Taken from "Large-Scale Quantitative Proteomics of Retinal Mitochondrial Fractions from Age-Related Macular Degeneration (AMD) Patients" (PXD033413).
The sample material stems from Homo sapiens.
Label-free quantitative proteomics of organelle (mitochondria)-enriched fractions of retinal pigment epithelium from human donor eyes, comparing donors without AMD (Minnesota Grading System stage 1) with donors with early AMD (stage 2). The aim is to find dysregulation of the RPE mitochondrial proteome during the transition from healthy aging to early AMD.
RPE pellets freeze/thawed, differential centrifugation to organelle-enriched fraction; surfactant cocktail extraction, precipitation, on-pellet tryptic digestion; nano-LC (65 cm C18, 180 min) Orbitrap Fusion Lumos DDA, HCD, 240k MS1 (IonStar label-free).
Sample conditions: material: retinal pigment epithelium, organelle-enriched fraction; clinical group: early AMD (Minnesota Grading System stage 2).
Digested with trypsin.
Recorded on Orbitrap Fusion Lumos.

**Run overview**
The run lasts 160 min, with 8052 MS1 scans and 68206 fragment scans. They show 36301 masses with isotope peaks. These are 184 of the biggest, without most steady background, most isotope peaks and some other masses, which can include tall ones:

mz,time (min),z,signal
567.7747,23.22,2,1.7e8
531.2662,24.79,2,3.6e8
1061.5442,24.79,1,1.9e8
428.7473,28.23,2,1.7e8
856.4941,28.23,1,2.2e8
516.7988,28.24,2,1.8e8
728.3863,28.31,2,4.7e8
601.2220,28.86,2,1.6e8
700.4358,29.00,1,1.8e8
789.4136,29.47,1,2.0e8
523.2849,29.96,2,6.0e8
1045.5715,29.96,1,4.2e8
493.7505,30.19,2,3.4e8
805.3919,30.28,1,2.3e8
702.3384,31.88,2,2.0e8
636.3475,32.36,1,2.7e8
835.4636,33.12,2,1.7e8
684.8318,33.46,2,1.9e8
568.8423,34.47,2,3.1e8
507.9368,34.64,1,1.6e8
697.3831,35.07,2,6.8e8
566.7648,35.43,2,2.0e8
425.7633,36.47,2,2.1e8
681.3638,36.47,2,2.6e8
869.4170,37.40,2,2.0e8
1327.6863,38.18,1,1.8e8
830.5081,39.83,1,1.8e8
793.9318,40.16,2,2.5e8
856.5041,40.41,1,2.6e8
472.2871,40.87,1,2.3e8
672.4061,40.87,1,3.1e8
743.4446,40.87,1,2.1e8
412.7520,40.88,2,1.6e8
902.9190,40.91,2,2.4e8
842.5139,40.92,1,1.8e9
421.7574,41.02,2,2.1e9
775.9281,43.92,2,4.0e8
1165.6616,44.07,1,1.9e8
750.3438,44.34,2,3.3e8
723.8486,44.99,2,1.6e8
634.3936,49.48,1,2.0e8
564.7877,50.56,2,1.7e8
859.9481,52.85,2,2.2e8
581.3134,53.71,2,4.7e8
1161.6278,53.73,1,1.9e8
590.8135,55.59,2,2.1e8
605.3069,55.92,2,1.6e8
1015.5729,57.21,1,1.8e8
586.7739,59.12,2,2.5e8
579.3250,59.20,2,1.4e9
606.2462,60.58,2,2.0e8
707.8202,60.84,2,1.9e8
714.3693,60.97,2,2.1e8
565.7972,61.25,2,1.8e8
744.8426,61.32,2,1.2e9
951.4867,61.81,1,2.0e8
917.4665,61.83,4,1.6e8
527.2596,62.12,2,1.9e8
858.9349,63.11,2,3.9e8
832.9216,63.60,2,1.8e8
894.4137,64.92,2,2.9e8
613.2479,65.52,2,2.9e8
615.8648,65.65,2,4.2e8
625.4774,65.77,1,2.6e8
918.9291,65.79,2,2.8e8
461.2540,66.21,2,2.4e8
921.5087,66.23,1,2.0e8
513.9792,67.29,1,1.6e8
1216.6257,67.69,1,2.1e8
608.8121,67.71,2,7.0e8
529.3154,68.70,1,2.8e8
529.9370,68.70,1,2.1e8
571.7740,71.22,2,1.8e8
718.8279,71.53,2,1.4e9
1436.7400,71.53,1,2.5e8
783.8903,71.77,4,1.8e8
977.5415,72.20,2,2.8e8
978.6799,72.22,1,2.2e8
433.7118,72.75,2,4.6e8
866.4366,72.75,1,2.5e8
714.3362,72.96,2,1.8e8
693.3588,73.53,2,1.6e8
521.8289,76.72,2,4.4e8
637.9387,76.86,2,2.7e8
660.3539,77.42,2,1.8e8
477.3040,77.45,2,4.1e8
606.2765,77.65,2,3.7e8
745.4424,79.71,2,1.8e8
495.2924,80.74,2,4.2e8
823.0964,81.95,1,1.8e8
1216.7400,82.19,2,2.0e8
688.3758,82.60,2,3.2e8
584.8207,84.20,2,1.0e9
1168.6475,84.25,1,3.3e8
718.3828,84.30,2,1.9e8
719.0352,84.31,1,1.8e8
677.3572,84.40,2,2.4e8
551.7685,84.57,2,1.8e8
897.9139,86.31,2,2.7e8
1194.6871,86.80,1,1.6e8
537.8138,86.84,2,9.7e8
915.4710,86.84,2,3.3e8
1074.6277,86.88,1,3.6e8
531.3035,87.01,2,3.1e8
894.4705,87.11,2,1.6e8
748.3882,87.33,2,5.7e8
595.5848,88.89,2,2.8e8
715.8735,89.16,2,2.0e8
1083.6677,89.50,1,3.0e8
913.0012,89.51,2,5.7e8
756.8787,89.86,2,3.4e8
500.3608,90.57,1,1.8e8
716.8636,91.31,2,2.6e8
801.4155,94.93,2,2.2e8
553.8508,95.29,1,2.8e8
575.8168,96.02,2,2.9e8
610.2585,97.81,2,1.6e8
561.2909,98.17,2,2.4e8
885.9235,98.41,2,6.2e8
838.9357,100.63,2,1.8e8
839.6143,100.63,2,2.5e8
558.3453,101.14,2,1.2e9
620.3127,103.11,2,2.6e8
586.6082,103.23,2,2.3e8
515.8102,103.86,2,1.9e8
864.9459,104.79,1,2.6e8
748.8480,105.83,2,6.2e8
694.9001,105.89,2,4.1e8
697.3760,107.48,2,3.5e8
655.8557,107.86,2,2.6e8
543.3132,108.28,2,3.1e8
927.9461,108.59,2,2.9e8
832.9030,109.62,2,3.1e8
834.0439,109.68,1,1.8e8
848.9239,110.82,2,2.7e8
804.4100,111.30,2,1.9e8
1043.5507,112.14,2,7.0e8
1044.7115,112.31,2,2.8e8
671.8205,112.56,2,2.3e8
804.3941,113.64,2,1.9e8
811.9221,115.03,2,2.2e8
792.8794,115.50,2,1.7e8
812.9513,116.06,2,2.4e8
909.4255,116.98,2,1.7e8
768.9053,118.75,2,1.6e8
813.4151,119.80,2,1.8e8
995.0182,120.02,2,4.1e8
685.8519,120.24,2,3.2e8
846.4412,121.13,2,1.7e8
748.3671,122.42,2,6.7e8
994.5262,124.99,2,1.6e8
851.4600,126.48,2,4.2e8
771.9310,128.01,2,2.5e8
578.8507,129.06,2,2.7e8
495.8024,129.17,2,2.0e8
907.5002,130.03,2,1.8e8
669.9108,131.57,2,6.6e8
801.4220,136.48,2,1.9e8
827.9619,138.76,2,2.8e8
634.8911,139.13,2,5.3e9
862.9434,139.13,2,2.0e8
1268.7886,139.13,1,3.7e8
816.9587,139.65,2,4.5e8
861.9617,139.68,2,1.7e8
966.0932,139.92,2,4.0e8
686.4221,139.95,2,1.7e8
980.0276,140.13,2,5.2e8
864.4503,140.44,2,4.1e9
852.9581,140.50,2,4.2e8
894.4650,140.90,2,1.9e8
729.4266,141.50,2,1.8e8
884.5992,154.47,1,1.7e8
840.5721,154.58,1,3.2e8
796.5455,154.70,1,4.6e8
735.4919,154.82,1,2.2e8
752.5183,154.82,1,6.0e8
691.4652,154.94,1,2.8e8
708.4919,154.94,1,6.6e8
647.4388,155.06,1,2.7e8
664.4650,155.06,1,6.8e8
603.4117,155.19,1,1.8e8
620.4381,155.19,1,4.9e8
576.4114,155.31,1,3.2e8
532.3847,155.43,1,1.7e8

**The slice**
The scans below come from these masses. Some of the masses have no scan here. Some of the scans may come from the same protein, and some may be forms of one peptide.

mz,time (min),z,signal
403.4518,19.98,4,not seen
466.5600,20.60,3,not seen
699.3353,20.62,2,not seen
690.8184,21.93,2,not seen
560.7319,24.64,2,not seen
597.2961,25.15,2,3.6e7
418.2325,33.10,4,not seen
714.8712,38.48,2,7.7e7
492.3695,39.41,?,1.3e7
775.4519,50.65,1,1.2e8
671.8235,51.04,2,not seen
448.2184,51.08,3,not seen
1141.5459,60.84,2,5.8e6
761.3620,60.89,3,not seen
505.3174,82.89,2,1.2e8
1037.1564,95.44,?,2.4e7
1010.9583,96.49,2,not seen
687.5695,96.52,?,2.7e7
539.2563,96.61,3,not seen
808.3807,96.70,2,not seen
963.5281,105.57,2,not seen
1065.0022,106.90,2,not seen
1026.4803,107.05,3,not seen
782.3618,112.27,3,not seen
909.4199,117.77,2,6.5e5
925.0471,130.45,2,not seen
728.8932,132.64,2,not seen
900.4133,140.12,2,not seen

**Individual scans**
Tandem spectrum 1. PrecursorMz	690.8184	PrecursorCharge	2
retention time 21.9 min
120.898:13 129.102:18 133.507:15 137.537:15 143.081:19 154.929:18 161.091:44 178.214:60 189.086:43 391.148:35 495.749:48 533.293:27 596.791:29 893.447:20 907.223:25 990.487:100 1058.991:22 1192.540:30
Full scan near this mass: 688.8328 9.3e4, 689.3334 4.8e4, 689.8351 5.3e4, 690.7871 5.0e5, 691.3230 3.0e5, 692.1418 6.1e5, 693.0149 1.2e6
Peaks accounted for: 533.29 [y4+] | 893.45 [y7+ +TC[+57.0215]V] | 990.49 [y8+ +P] | 495.75 [y8++] | 1192.54 [y10+ +SD] | 596.79 [y10++] | 189.09 [b2+ +TS] | 391.15 [b4+ +SD] | 129.10 [y1-H2O+] | 161.09 [a2+]
Proposed peptides:
* TSSDPTC[+57.0215]VEKEK, fairly confident

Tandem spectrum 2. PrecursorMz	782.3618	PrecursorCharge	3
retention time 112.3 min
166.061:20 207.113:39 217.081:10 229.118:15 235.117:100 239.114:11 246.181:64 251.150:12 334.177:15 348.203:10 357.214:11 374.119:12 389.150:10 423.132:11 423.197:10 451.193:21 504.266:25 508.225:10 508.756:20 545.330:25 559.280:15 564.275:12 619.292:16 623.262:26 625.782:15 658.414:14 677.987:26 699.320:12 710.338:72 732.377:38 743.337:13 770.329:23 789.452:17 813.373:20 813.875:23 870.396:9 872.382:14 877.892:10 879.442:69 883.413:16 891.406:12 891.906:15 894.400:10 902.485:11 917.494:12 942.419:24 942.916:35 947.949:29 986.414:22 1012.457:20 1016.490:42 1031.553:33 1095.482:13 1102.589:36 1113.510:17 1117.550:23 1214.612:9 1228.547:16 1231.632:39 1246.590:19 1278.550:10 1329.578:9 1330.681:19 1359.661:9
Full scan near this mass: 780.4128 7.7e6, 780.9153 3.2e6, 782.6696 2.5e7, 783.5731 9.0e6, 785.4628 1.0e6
Peaks accounted for: 246.18 [y2+ +VK] | 504.27 [y4+ +EE] | 619.29 [y5+ +D] | 732.38 [y6+ +L] | 879.44 [y7+ +F] | 508.76 [y8++ +H] | 1117.55 [y9+ +T] | 559.28 [y9++] | 1246.59 [y10+ +E] | 891.41 [y14++] | 947.95 [y15++ +L] | 677.99 [y16+++ +H] | 710.34 [y17+++ +P] | 217.08 [b2+ +TD] | 451.19 [b4+ +PH] | 564.28 [b5+ +L] | 986.41 [b8+ +C[+57.0215]DF] | 1329.58 [b11+ +LET] | 357.21 [y3-H2O+] | 1113.51 [y18-H2O++] | 423.20 [a4+] | 348.20 [PHL internal] | 374.12 [DEE internal] | 389.15 [LC[+57.0215]D internal] | 423.13 [C[+57.0215]DF internal] | 623.26 [PHLC[+57.0215]D internal] | 770.33 [PHLC[+57.0215]DF internal] | 891.91 [y14++ iso1]
Proposed peptides:
* TDPHLC[+57.0215]DFLETHFLDEEVK, confident

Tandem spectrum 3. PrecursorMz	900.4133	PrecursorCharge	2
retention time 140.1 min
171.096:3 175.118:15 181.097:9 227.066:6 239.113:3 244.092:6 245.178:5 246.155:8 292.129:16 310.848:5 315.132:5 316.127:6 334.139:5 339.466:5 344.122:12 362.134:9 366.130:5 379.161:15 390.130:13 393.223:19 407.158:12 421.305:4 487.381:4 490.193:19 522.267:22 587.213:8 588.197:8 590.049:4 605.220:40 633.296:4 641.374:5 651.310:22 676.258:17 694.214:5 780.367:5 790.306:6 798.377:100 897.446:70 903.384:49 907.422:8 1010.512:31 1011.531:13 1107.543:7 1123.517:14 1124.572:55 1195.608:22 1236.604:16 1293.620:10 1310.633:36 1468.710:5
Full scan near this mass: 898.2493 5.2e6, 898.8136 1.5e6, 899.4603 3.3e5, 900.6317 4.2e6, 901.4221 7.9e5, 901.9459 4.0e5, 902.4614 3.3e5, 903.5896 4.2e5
Peaks accounted for: 175.12 [y1+ +R] | 246.16 [y2+ +A] | 393.22 [y3+ +F] | 522.27 [y4+ +E] | 651.31 [y5+ +E] | 798.38 [y6+ +F] | 897.45 [y7+ +V] | 1124.57 [y9+ +NL] | 1195.61 [y10+ +A] | 1310.63 [y11+ +D] | 362.13 [b3+ +[-18.0106]-ESY] | 490.19 [b4+ +Q] | 605.22 [b5+ +D] | 676.26 [b6+ +A] | 790.31 [b7+ +N] | 903.38 [b8+ +L] | 633.30 [y5-H2O+] | 780.37 [y6-H2O+] | 1107.54 [y9-NH3+] | 1293.62 [y11-NH3+] | 344.12 [b3-H2O+] | 587.21 [b5-H2O+] | 588.20 [b5-NH3+] | 334.14 [a3+] | 244.09 [QD internal] | 292.13 [YQ internal] | 315.13 [QDA internal] | 379.16 [SYQ internal] | 407.16 [YQD internal]
Proposed peptides:
* [-18.0106]-ESYQDANLVFEEFAR, leaning

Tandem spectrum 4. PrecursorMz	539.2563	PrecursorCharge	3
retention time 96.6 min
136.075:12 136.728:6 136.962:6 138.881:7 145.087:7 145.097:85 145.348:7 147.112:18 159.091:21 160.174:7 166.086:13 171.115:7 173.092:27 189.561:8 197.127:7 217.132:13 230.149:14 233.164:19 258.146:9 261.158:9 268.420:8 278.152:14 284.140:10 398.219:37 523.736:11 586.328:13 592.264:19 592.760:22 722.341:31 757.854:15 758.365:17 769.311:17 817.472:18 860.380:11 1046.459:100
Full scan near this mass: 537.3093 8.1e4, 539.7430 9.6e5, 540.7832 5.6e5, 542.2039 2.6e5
Peaks accounted for: 147.11 [y1+ +K] | 278.15 [y2+ +M] | 1046.46 [y8+] | 523.74 [y8++] | 592.26 [y9++ +H] | 722.34 [y11++ +FL] | 757.85 [y12++ +A] | 173.09 [b2+ +TA] | 145.10 [a2+] | 233.16 [FL-CO internal] | 261.16 [FL internal] | 398.22 [FLH internal] | 769.31 [PEEFEH internal]
Proposed peptides:
* TAFLHPEEFEHMK, confident

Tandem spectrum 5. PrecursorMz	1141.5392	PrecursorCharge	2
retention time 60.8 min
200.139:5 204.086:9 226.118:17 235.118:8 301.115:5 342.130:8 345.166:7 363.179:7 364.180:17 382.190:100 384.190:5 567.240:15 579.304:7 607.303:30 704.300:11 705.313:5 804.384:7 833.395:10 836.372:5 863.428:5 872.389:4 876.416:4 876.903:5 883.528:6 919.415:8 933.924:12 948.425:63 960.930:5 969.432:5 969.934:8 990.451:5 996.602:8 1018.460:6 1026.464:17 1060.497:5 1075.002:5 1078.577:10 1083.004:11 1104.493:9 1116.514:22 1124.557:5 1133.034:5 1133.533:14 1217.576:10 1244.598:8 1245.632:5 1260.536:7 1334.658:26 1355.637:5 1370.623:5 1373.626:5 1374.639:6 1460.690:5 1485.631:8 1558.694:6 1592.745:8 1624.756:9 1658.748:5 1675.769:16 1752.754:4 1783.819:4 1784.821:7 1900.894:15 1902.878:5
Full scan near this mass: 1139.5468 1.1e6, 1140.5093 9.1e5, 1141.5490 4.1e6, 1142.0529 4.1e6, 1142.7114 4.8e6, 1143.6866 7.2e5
Peaks accounted for: 1334.66 [y12+] | 1675.77 [y15+ +PED] | 1900.89 [y17+ +PQ] | 382.19 [b3+ +LMH] | 607.30 [b5+ +PQ] | 833.40 [b7+ +PE] | 948.43 [b8+ +D] | 1116.51 [b10+ +PA] | 1244.60 [b11+ +K] | 1373.63 [b12+ +E] | 1460.69 [b13+ +S] | 876.42 [b15++ +YQ] | 933.92 [b16++ +D] | 969.43 [b17++ +A] | 1026.46 [b18++ +N] | 1083.00 [b19++ +L] | 804.38 [y7-H2O+] | 1658.75 [y15-NH3+] | 364.18 [b3-H2O+] | 1355.64 [b12-H2O+] | 960.93 [b17-NH3++] | 579.30 [a5+] | 1133.03 [precursor-NH3++] | 200.14 [AK internal] | 226.12 [PQ internal] | 235.12 [HP internal] | 301.12 [DAN internal] | 342.13 [PED internal] | 363.18 [HPQ internal] | 567.24 [PQPED internal] | 969.93 [b17++ iso1] | 1374.64 [b12+ iso1]
Proposed peptides:
* LMHPQPEDPAKESYQDANLV, confident

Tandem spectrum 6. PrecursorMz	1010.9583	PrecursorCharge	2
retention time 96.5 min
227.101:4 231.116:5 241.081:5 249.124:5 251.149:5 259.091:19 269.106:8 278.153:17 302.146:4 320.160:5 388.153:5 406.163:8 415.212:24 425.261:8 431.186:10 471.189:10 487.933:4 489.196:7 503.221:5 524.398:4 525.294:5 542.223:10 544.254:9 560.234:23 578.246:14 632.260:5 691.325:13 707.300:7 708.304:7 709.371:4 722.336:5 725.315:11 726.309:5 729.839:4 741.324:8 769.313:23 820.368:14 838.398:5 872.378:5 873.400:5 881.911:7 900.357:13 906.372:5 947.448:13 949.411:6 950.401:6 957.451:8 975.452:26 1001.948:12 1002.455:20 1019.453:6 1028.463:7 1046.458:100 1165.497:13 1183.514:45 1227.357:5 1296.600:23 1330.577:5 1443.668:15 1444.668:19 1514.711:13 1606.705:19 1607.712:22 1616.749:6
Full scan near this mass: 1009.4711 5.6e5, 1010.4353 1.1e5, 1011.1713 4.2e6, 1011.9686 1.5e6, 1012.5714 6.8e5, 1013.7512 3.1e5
Compared with scan 4, the neutral mass is about 405.15 Da heavier. Shared peaks include that scan's y2+, y8+ and y11++. Moved by the same mass: that scan's b2+ to 578.25 (b5+ here).
Peaks accounted for: 278.15 [y2+ +MK] | 415.21 [y3+ +H] | 544.25 [y4+ +E] | 691.33 [y5+ +F] | 820.37 [y6+ +E] | 949.41 [y7+ +E] | 1046.46 [y8+ +P] | 1183.51 [y9+ +H] | 1296.60 [y10+ +L] | 1443.67 [y11+ +F] | 722.34 [y11++] | 1514.71 [y12+ +A] | 881.91 [y14++ +FT] | 259.09 [b2+ +EE] | 406.16 [b3+ +F] | 578.25 [b5+ +TA] | 725.32 [b6+ +F] | 838.40 [b7+ +L] | 975.45 [b8+ +H] | 1330.58 [b11+ +PEE] | 1606.71 [b13+ +FE] | 872.38 [b14++ +H] | 1028.46 [y8-H2O+] | 1165.50 [y9-H2O+] | 873.40 [y14-NH3++] | 241.08 [b2-H2O+] | 388.15 [b3-H2O+] | 489.20 [b4-H2O+] | 560.23 [b5-H2O+] | 707.30 [b6-H2O+] | 957.45 [b8-H2O+] | 1001.95 [precursor-H2O++] | 1002.46 [precursor-NH3++] | 227.10 [PE internal] | 249.12 [FT internal] | 251.15 [LH internal] | 269.11 [HM internal] | 320.16 [FTA internal] | 632.26 [PEEFE internal] | 769.31 [PEEFEH internal] | 1444.67 [y11+ iso1] | 1607.71 [b13+ iso1]
Proposed peptides:
* EEFTAFLHPEEFEHMK, confident

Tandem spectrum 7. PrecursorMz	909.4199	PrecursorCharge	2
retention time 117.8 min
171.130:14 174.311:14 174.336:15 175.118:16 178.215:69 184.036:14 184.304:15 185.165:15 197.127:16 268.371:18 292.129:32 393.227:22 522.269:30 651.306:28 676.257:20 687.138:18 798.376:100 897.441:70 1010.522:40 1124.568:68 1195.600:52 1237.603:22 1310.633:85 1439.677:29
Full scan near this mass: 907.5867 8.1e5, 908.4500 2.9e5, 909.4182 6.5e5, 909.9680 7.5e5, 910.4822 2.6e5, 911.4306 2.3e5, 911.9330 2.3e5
Peaks accounted for: 175.12 [y1+ +R] | 393.23 [y3+ +FA] | 522.27 [y4+ +E] | 651.31 [y5+ +E] | 798.38 [y6+ +F] | 897.44 [y7+ +V] | 1010.52 [y8+ +L] | 1124.57 [y9+ +N] | 1195.60 [y10+ +A] | 1310.63 [y11+ +D] | 676.26 [b6-H2O+] | 292.13 [YQ internal]
Proposed peptides:
* ESYQDANLVFEEFAR, confident

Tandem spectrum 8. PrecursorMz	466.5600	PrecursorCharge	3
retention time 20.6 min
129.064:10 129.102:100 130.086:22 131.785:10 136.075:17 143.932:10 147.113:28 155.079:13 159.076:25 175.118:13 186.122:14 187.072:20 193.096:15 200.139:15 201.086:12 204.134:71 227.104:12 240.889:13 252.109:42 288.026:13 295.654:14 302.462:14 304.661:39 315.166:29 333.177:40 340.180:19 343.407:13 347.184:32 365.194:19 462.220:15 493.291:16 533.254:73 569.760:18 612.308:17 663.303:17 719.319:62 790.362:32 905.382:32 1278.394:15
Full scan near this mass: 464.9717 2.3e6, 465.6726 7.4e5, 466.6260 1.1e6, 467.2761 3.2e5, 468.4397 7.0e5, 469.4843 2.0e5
Peaks accounted for: 147.11 [y1+ +K] | 204.13 [y2+ +G] | 333.18 [y3+ +E] | 462.22 [y4+ +E] | 533.25 [y5+ +A] | 719.32 [y7+ +GE] | 790.36 [y8+ +A] | 905.38 [y9+ +D] | 252.11 [b2+ +HN] | 365.19 [b3+ +L] | 493.29 [b4+ +K] | 304.66 [b5++ +D] | 340.18 [b6++ +A] | 129.10 [y1-H2O+] | 130.09 [y1-NH3+] | 186.12 [y2-H2O+] | 315.17 [y3-H2O+] | 347.18 [b3-H2O+] | 295.65 [b5-H2O++] | 129.06 [AG internal] | 159.08 [DA-CO internal] | 187.07 [DA internal] | 201.09 [EA internal]
Proposed peptides:
* HNLKDAGEAEEGK, confident

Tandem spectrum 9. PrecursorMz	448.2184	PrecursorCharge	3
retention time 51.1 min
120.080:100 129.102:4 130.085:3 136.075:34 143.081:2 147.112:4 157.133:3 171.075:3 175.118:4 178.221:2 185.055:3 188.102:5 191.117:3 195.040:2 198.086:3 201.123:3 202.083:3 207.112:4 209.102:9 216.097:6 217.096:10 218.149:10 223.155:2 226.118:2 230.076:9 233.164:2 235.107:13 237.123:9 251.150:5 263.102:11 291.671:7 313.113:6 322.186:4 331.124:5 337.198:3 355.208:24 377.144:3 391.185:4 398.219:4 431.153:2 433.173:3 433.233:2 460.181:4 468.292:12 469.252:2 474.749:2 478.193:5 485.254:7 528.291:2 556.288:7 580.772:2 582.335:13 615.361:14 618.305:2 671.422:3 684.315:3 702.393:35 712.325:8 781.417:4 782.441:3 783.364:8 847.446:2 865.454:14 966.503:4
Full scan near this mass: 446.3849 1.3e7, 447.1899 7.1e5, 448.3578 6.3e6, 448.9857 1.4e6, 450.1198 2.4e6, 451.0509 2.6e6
Peaks accounted for: 147.11 [y1+ +K] | 218.15 [y2+ +A] | 355.21 [y3+ +H] | 468.29 [y4+ +I] | 615.36 [y5+ +F] | 702.39 [y6+ +S] | 865.45 [y7+ +Y] | 433.23 [y7++] | 966.50 [y8+ +T] | 263.10 [b2+ +FD] | 377.14 [b3+ +N] | 478.19 [b4+ +T] | 129.10 [y1-H2O+] | 130.09 [y1-NH3+] | 201.12 [y2-NH3+] | 337.20 [y3-H2O+] | 847.45 [y7-H2O+] | 474.75 [y8-H2O++] | 460.18 [b4-H2O+] | 235.11 [a2+] | 188.10 [NT-CO internal] | 198.09 [NT-H2O internal] | 202.08 [DN-CO internal] | 209.10 [HA internal] | 216.10 [NT internal] | 223.16 [IH-CO internal] | 230.08 [DN internal] | 251.15 [IH internal] | 313.11 [DNT-H2O internal] | 322.19 [IHA internal] | 331.12 [DNT internal] | 398.22 [FIH internal] | 469.25 [FIHA internal] | 120.08 [imm(F)] | 136.08 [imm(Y)]
Proposed peptides:
* FDNTYSFIHAK, confident

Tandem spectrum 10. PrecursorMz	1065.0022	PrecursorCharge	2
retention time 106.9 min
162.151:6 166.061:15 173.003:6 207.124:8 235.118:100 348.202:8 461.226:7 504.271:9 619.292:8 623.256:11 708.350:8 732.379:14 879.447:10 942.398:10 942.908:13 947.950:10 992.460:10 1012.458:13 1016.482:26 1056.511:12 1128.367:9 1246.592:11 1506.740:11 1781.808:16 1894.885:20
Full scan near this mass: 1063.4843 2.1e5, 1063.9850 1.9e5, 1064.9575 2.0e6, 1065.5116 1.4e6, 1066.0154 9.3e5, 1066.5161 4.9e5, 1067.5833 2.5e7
Compared with scan 2, this peptide measures about 216.07 Da lighter. The peaks in common include scan 2's y4+, y5+, y6+, y7+, y10+ and y15++. Moved by the same mass: that scan's b4+ to 235.12 (b2+ here), b5+ to 348.20 (b3+ here).
Peaks accounted for: 504.27 [y4+] | 619.29 [y5+ +D] | 732.38 [y6+ +L] | 879.45 [y7+ +F] | 1246.59 [y10+ +ETH] | 1506.74 [y12+ +FL] | 1781.81 [y14+ +C[+57.0215]D] | 1894.89 [y15+ +L] | 947.95 [y15++] | 1016.48 [y16++ +H] | 235.12 [b2+ +PH] | 348.20 [b3+ +L] | 623.26 [b5+ +C[+57.0215]D] | 1012.46 [b8+ +FLE] | 942.40 [b15++] | 207.12 [a2+] | 942.91 [b15++ iso1]
Proposed peptides:
* PHLC[+57.0215]DFLETHFLDEEVK, confident

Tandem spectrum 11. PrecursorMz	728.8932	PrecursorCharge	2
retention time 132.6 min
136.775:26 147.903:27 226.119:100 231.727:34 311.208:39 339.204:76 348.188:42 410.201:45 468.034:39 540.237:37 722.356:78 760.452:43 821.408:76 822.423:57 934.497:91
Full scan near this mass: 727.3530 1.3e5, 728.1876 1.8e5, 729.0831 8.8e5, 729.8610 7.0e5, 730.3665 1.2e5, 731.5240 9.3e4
Peaks accounted for: 348.19 [y4+] | 722.36 [y8+] | 821.41 [y9+ +V] | 934.50 [y10+ +L] | 410.20 [b5+] | 226.12 [APG internal]
Proposed peptides:
* [+42.0106]-AAPGALLVMGVSGSGK, fairly confident

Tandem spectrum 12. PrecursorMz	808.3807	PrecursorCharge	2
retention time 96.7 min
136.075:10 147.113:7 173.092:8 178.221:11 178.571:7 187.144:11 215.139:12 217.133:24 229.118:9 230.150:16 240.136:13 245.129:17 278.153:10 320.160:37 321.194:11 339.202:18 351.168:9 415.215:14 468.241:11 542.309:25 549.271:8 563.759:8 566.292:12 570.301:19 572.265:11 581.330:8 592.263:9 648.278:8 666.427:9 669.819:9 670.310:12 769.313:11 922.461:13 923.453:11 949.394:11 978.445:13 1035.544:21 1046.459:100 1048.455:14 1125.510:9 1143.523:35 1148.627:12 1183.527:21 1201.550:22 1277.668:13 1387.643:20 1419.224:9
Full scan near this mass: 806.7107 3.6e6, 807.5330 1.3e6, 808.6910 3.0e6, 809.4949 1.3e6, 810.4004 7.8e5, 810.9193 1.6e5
Same neutral mass as scan 4, in a different charge state and at about the same time. Recurring here: scan 4's b2+, y1+, y2+, y8+ and y9++.
Peaks accounted for: 147.11 [y1+ +K] | 278.15 [y2+ +M] | 415.22 [y3+ +H] | 1046.46 [y8+] | 1183.53 [y9+ +H] | 592.26 [y9++] | 173.09 [b2+ +TA] | 320.16 [b3+ +F] | 570.30 [b5+ +LH] | 1201.55 [b10+] | 542.31 [a5+] | 769.31 [PEEFEH internal]
Proposed peptides:
* TAFLHPEEFEHMK, confident

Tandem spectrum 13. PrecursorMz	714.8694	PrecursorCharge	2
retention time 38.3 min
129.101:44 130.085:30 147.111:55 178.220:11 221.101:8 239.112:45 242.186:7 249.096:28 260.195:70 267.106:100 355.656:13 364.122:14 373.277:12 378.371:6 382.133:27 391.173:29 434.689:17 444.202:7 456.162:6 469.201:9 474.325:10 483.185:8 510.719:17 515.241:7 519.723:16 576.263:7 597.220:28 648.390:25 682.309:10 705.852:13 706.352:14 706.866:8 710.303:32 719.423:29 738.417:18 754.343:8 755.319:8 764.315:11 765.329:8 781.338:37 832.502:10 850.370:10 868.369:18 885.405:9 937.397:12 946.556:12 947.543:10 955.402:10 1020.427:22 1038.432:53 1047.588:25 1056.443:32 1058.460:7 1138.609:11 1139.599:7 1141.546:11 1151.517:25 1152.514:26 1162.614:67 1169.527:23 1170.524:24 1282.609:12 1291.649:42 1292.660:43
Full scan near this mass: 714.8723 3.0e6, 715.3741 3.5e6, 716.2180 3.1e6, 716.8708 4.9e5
Peaks accounted for: 147.11 [y1+ +K] | 260.20 [y2+ +I] | 373.28 [y3+ +I] | 474.33 [y4+ +T] | 648.39 [y6+ +SS] | 719.42 [y7+ +A] | 832.50 [y8+ +L] | 946.56 [y9+ +N] | 1047.59 [y10+ +T] | 1162.61 [y11+ +D] | 1291.65 [y12+ +E] | 267.11 [b2+ +HE] | 382.13 [b3+ +D] | 483.19 [b4+ +T] | 597.22 [b5+ +N] | 710.30 [b6+ +L] | 355.66 [b6++] | 781.34 [b7+ +A] | 391.17 [b7++] | 868.37 [b8+ +S] | 434.69 [b8++] | 955.40 [b9+ +S] | 1056.44 [b10+ +T] | 1169.53 [b11+ +I] | 1282.61 [b12+ +I] | 129.10 [y1-H2O+] | 130.09 [y1-NH3+] | 242.19 [y2-H2O+] | 249.10 [b2-H2O+] | 364.12 [b3-H2O+] | 764.32 [b7-NH3+] | 850.37 [b8-H2O+] | 937.40 [b9-H2O+] | 469.20 [b9-H2O++] | 1038.43 [b10-H2O+] | 519.72 [b10-H2O++] | 1151.52 [b11-H2O+] | 1152.51 [b11-NH3+] | 576.26 [b11-H2O++] | 239.11 [a2+] | 682.31 [a6+] | 705.85 [precursor-H2O++] | 706.35 [precursor-NH3++] | 444.20 [DTNL internal] | 1170.52 [b11+ iso1] | 1292.66 [y12+ iso1]
Proposed peptides:
* HEDTNLASSTIIK, confident

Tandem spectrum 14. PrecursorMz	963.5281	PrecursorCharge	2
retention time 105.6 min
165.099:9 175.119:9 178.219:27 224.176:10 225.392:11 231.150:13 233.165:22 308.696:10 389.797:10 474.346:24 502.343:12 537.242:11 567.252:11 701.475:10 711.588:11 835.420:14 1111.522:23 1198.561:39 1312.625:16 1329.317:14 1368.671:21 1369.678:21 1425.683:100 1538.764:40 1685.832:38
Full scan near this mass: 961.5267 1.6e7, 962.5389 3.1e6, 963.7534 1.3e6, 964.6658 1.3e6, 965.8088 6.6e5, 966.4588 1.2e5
Peaks accounted for: -
Proposed peptides: unknown
Part of the spectrum fits: KLFIGGLSFETTEESLR [z=2] - 175.12 [y1+] | 835.42 [y7+] | 1111.52 [y9+] | 1198.56 [y10+] | 1368.67 [y12+] | 1425.68 [y13+] | 1538.76 [y14+] | 1685.83 [y15+]

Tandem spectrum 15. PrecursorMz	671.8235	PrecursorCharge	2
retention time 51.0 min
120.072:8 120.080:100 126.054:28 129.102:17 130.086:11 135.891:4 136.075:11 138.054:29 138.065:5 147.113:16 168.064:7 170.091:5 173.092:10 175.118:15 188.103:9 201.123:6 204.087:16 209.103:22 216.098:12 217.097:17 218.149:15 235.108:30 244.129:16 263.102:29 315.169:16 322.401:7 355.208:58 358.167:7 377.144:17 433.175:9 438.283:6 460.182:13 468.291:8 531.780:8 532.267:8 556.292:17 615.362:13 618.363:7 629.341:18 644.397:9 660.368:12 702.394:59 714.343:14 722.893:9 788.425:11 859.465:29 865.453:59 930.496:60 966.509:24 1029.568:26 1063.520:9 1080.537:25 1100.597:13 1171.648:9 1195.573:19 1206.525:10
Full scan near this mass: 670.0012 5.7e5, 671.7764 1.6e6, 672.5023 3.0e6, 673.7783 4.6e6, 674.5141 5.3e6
The same neutral mass as scan 9, at another charge and at about the same time. The peaks in common include that scan's y1+, y2+, y3+, y4+, y5+, y6+, y7+ and y8+.
Peaks accounted for: 147.11 [y1+ +K] | 218.15 [y2+ +A] | 355.21 [y3+ +H] | 468.29 [y4+ +I] | 615.36 [y5+ +F] | 702.39 [y6+ +S] | 865.45 [y7+ +Y] | 966.51 [y8+ +T] | 1080.54 [y9+ +N] | 1195.57 [y10+ +D] | 263.10 [b2+ +FD] | 377.14 [b3+ +N] | 129.10 [y1-H2O+] | 130.09 [y1-NH3+] | 201.12 [y2-NH3+] | 1063.52 [y9-NH3+] | 532.27 [y9-NH3++] | 460.18 [b4-H2O+] | 235.11 [a2+] | 188.10 [NT-CO internal] | 209.10 [HA internal] | 216.10 [NT internal] | 120.08 [imm(F)] | 136.08 [imm(Y)]
Proposed peptides:
* FDNTYSFIHAK, confident

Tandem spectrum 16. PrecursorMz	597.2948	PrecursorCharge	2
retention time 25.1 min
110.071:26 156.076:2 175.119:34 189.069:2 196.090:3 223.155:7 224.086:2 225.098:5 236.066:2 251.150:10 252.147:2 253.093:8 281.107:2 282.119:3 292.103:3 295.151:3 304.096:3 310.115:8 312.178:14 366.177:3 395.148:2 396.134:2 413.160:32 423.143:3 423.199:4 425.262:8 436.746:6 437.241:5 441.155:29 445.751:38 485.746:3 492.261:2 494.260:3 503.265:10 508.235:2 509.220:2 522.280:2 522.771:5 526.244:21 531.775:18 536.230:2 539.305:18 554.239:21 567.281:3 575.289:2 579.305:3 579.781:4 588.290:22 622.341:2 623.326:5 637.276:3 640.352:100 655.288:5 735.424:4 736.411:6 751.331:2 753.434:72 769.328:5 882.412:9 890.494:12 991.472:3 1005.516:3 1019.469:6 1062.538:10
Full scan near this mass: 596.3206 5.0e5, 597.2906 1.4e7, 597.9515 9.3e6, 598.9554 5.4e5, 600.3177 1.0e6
Peaks accounted for: 175.12 [y1+ +R] | 312.18 [y2+ +H] | 425.26 [y3+ +L] | 539.31 [y4+ +N] | 640.35 [y5+ +T] | 753.43 [y6+ +L] | 890.49 [y7+ +H] | 445.75 [y7++] | 1005.52 [y8+ +D] | 503.27 [y8++] | 1062.54 [y9+ +G] | 531.78 [y9++] | 189.07 [b2+ +MG] | 304.10 [b3+ +D] | 441.16 [b4+ +H] | 554.24 [b5+ +L] | 655.29 [b6+ +T] | 769.33 [b7+ +N] | 882.41 [b8+ +L] | 1019.47 [b9+ +H] | 295.15 [y2-NH3+] | 522.28 [y4-NH3+] | 622.34 [y5-H2O+] | 623.33 [y5-NH3+] | 735.42 [y6-H2O+] | 736.41 [y6-NH3+] | 436.75 [y7-H2O++] | 437.24 [y7-NH3++] | 494.26 [y8-H2O++] | 522.77 [y9-H2O++] | 423.14 [b4-H2O+] | 536.23 [b5-H2O+] | 637.28 [b6-H2O+] | 413.16 [a4+] | 526.24 [a5+] | 991.47 [a9+] | 588.29 [precursor-H2O++] | 223.16 [HL-CO internal] | 225.10 [DH-CO internal] | 251.15 [HL internal] | 253.09 [DH internal] | 310.12 [GDH internal] | 366.18 [DHL internal] | 423.20 [GDHL internal] | 110.07 [imm(H)]
Proposed peptides:
* MGDHLTNLHR, confident

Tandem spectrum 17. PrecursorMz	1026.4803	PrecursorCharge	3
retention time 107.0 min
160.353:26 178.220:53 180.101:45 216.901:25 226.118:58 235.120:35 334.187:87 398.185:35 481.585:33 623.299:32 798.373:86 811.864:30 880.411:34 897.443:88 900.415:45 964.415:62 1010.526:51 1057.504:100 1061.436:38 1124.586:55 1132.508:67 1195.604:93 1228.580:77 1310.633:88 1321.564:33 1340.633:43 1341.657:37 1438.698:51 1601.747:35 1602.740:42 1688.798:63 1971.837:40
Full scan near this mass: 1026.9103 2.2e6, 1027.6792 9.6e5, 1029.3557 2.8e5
Relative to scan 7, the neutral mass is about 1259.59 Da heavier. Recurring here: that scan's y6+, y7+, y8+, y9+, y10+ and y11+.
Peaks accounted for: 798.37 [y6+] | 897.44 [y7+ +V] | 1010.53 [y8+ +L] | 1124.59 [y9+ +N] | 1195.60 [y10+ +A] | 1310.63 [y11+ +D] | 1438.70 [y12+ +Q] | 1601.75 [y13+ +Y] | 1688.80 [y14+ +S] | 1057.50 [y18++] | 1340.63 [y23++] | 398.19 [b3+ +LM[+15.9949]H] | 623.30 [b5+ +PQ] | 964.42 [b8+ +PED] | 1132.51 [b10+ +PA] | 880.41 [y7-NH3+] | 900.42 [y15-H2O++] | 334.19 [b3-CH4SO+] | 811.86 [b14-NH3++] | 226.12 [PQ internal] | 235.12 [HP internal] | 1602.74 [y13+ iso1]
Proposed peptides:
* LM[+15.9949]HPQPEDPAKESYQDANLVFEEFAR, confident

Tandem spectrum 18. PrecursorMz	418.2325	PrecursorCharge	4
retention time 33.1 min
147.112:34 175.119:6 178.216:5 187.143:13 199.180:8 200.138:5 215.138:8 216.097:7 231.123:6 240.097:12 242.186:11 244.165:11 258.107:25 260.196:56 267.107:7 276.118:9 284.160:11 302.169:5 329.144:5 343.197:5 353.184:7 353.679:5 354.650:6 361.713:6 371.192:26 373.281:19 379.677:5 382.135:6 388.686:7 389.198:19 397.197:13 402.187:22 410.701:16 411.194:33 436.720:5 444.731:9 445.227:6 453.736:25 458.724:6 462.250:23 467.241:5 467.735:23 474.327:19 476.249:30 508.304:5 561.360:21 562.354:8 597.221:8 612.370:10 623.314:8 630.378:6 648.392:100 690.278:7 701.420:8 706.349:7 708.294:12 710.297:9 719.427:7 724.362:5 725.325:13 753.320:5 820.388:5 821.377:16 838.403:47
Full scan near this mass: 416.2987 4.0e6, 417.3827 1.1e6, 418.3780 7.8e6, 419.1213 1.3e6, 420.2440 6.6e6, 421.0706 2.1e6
Compared with scan 13, the neutral mass is about 241.18 Da heavier. Recurring here: that scan's y1+, y2+, y3+, y4+, y6+ and y7+. Shifted by that mass, divided by the ion's charge: scan 13's b3+ to 623.31 (b5+ here), b4+ to 724.36 (b6+ here), b5+ to 838.40 (b7+ here), b6++ to 476.25 (b8++ here).
Peaks accounted for: 147.11 [y1+ +K] | 260.20 [y2+ +I] | 373.28 [y3+ +I] | 187.14 [y3++] | 474.33 [y4+ +T] | 561.36 [y5+ +S] | 648.39 [y6+ +S] | 719.43 [y7+ +A] | 242.19 [b2+ +IK] | 623.31 [b5+ +HED] | 724.36 [b6+ +T] | 838.40 [b7+ +N] | 476.25 [b8++ +L] | 630.38 [y6-H2O+] | 701.42 [y7-H2O+] | 706.35 [b6-H2O+] | 353.68 [b6-H2O++] | 820.39 [b7-H2O+] | 821.38 [b7-NH3+] | 410.70 [b7-H2O++] | 411.19 [b7-NH3++] | 467.24 [b8-H2O++] | 467.74 [b8-NH3++] | 215.14 [TI internal] | 216.10 [TN internal] | 258.11 [SST-H2O internal] | 267.11 [HE internal] | 276.12 [SST internal] | 284.16 [STI-H2O internal] | 302.17 [STI internal] | 382.14 [HED internal]
Proposed peptides:
* IKHEDTNLASSTIIK, confident

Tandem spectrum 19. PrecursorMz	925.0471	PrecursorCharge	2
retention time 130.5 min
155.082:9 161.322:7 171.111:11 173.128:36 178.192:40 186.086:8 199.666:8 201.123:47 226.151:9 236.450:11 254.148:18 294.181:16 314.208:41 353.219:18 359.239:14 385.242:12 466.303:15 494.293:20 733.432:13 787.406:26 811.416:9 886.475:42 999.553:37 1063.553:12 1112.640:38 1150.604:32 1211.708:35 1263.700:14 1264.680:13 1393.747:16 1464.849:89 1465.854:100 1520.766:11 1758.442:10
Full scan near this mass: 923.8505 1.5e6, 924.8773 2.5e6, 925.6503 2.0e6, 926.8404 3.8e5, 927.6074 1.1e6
Peaks accounted for: 359.24 [y3+ +LAR] | 787.41 [y7+] | 886.48 [y8+ +V] | 999.55 [y9+ +I] | 1112.64 [y10+ +L] | 1211.71 [y11+ +V] | 1464.85 [y14+ +PGV] | 201.12 [b2+ +TV] | 314.21 [b3+ +L] | 385.24 [b4+ +A] | 173.13 [a2+] | 155.08 [PG internal] | 186.09 [QG internal] | 254.15 [PGV internal] | 353.22 [PGVV internal] | 466.30 [PGVVL internal] | 1465.85 [y14+ iso1]
Proposed peptides:
* TVLAPGVVLIVQQGDLAR, confident

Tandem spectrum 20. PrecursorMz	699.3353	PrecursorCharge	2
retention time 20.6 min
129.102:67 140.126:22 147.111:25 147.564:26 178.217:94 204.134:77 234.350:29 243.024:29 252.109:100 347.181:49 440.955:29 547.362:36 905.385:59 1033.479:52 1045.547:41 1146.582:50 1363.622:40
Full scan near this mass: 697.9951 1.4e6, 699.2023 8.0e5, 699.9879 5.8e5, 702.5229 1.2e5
The same neutral mass as scan 8, at another charge and at about the same time. Shared peaks include that scan's b2+, y1+, y2+ and y9+.
Peaks accounted for: 147.11 [y1+ +K] | 204.13 [y2+ +G] | 905.39 [y9+] | 1033.48 [y10+ +K] | 252.11 [b2+ +HN] | 129.10 [y1-H2O+] | 347.18 [b3-H2O+]
Proposed peptides:
* HNLKDAGEAEEGK, fairly confident

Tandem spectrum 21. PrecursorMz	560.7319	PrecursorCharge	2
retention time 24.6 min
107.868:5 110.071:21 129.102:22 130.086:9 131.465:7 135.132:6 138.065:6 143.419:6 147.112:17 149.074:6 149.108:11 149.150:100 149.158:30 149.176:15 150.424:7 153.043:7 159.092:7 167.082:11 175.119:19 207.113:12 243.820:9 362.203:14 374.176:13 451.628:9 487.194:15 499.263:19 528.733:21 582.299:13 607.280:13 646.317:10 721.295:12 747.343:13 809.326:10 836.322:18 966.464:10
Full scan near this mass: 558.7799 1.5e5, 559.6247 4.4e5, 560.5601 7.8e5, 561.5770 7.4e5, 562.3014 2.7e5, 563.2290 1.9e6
Peaks accounted for: 147.11 [y1+ +K] | 362.20 [y3+ +NT] | 499.26 [y4+ +H] | 747.34 [y6+ +TM[+15.9949]] | 374.18 [y6++] | 129.10 [y1-H2O+] | 130.09 [y1-NH3+] | 582.30 [y5-CH4SO+] | 528.73 [precursor-CH4SO++] | 110.07 [imm(H)]
Proposed peptides:
* [-17.0265]-QMMTM[+15.9949]HNTK, confident

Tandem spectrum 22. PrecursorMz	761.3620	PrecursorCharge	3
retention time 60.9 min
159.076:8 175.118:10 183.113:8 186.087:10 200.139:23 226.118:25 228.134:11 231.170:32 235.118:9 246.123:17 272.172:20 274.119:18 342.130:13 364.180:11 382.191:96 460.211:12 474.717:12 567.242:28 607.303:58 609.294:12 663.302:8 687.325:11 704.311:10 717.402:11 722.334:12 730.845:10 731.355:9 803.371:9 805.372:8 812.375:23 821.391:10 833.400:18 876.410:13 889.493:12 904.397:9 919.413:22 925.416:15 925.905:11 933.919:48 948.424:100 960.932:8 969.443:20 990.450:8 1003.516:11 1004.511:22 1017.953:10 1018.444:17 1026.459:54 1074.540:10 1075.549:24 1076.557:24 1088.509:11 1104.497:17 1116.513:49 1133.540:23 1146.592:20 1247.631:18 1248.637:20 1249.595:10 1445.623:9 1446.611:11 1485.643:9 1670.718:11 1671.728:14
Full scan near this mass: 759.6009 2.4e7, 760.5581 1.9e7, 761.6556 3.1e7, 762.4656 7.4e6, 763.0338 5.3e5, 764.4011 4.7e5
Same neutral mass as scan 5, in a different charge state and at about the same time. Recurring here: that scan's b5+, b7+, b8+, b10+, b15++, b16++, b17++ and b18++.
Peaks accounted for: 231.17 [y2+ +LV] | 382.19 [b3+ +LMH] | 607.30 [b5+ +PQ] | 833.40 [b7+ +PE] | 948.42 [b8+ +D] | 474.72 [b8++] | 1116.51 [b10+ +PA] | 687.33 [b12++ +KE] | 730.85 [b13++ +S] | 812.38 [b14++ +Y] | 876.41 [b15++ +Q] | 933.92 [b16++ +D] | 969.44 [b17++ +A] | 1026.46 [b18++ +N] | 805.37 [y7-NH3+] | 364.18 [b3-H2O+] | 722.33 [b13-NH3++] | 803.37 [b14-H2O++] | 960.93 [b17-NH3++] | 1017.95 [b18-NH3++] | 186.09 [AN internal] | 200.14 [AK internal] | 226.12 [PQ internal] | 228.13 [NL internal] | 235.12 [HP internal] | 342.13 [PED internal] | 567.24 [PQPED internal]
Proposed peptides:
* LMHPQPEDPAKESYQDANLV, confident

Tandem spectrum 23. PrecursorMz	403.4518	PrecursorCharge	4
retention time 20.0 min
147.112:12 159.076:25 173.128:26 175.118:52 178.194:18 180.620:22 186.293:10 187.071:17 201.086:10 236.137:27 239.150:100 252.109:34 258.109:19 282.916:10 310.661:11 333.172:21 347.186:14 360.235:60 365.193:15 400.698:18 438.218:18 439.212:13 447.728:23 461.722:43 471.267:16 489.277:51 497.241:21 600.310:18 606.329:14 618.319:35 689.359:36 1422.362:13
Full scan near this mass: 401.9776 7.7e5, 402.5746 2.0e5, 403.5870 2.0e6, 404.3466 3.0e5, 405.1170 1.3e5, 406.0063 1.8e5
Compared with scan 8, the neutral mass is about 213.12 Da heavier. Shared peaks include that scan's b2+ and b3+. Shifted by that mass: scan 8's y1+ to 360.24 (y3+ here).
Peaks accounted for: 175.12 [y1+ +R] | 360.24 [y3+ +GK] | 180.62 [y3++] | 489.28 [y4+ +E] | 618.32 [y5+ +E] | 689.36 [y6+ +A] | 438.22 [y8++ +GE] | 252.11 [b2+ +HN] | 365.19 [b3+ +L] | 333.17 [b5++ +K[+57.0215]D] | 461.72 [b8++ +AGE] | 497.24 [b9++ +A] | 471.27 [y4-H2O+] | 236.14 [y4-H2O++] | 600.31 [y5-H2O+] | 400.70 [y7-H2O++] | 347.19 [b3-H2O+] | 159.08 [DA-CO internal] | 187.07 [DA internal] | 201.09 [EA internal] | 258.11 [AGE internal]
Proposed peptides:
* HNLK[+57.0215]DAGEAEEGKR, leaning
* HNLKD[+57.0215]AGEAEEGKR, doubtful
Positional isomers that this scan does not fully resolve.

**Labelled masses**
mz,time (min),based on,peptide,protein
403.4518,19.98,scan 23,HNLK[+57.0215]DAGEAEEGKR (uncertain),"SAG, if the peptide is right"
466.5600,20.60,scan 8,HNLKDAGEAEEGK,SAG
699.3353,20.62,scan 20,HNLKDAGEAEEGK,SAG
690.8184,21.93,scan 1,TSSDPTC[+57.0215]VEKEK,XPO1
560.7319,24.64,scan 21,[-17.0265]-QMMTM[+15.9949]HNTK,MT-ATP6
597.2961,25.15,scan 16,MGDHLTNLHR,FTL
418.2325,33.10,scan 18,IKHEDTNLASSTIIK,SAG
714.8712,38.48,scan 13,HEDTNLASSTIIK,SAG
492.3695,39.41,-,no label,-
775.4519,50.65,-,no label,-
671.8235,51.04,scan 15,FDNTYSFIHAK,SEC14L2
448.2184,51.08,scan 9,FDNTYSFIHAK,SEC14L2
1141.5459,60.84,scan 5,LMHPQPEDPAKESYQDANLV,SAG
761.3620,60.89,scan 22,LMHPQPEDPAKESYQDANLV,SAG
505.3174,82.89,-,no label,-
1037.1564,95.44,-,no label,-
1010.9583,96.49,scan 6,EEFTAFLHPEEFEHMK,RCN1
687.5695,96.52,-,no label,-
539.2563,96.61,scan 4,TAFLHPEEFEHMK,RCN1
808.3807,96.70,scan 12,TAFLHPEEFEHMK,RCN1
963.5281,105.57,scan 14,no label,-
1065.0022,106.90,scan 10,PHLC[+57.0215]DFLETHFLDEEVK,FTL
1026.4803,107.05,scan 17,LM[+15.9949]HPQPEDPAKESYQDANLVFEEFAR,SAG
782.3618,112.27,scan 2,TDPHLC[+57.0215]DFLETHFLDEEVK,FTL
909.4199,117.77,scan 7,ESYQDANLVFEEFAR,SAG
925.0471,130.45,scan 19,TVLAPGVVLIVQQGDLAR,PARP14
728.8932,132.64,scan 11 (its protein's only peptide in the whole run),[+42.0106]-AAPGALLVMGVSGSGK,IDNK (rests on one peptide)
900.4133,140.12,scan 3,[-18.0106]-ESYQDANLVFEEFAR (uncertain),"SAG, if the peptide is right"

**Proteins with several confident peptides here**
- Scans 2, 10 and 16: 3 peptides of Ferritin light chain (FTL, P02792). These scans cover residues 122-140 and 145-154 of its 175 residues.
- Scans 4, 6 and 12: 2 peptides of Reticulocalbin-1 (RCN1, Q15293). These scans cover residues 189-204 of its 331 residues.
- Scans 5, 7, 8, 13, 17, 18, 20 and 22: 6 peptides of S-arrestin (SAG, P10523). These scans cover residues 303-317 and 359-397 of its 405 residues. Scans 3 and 23 may belong here too.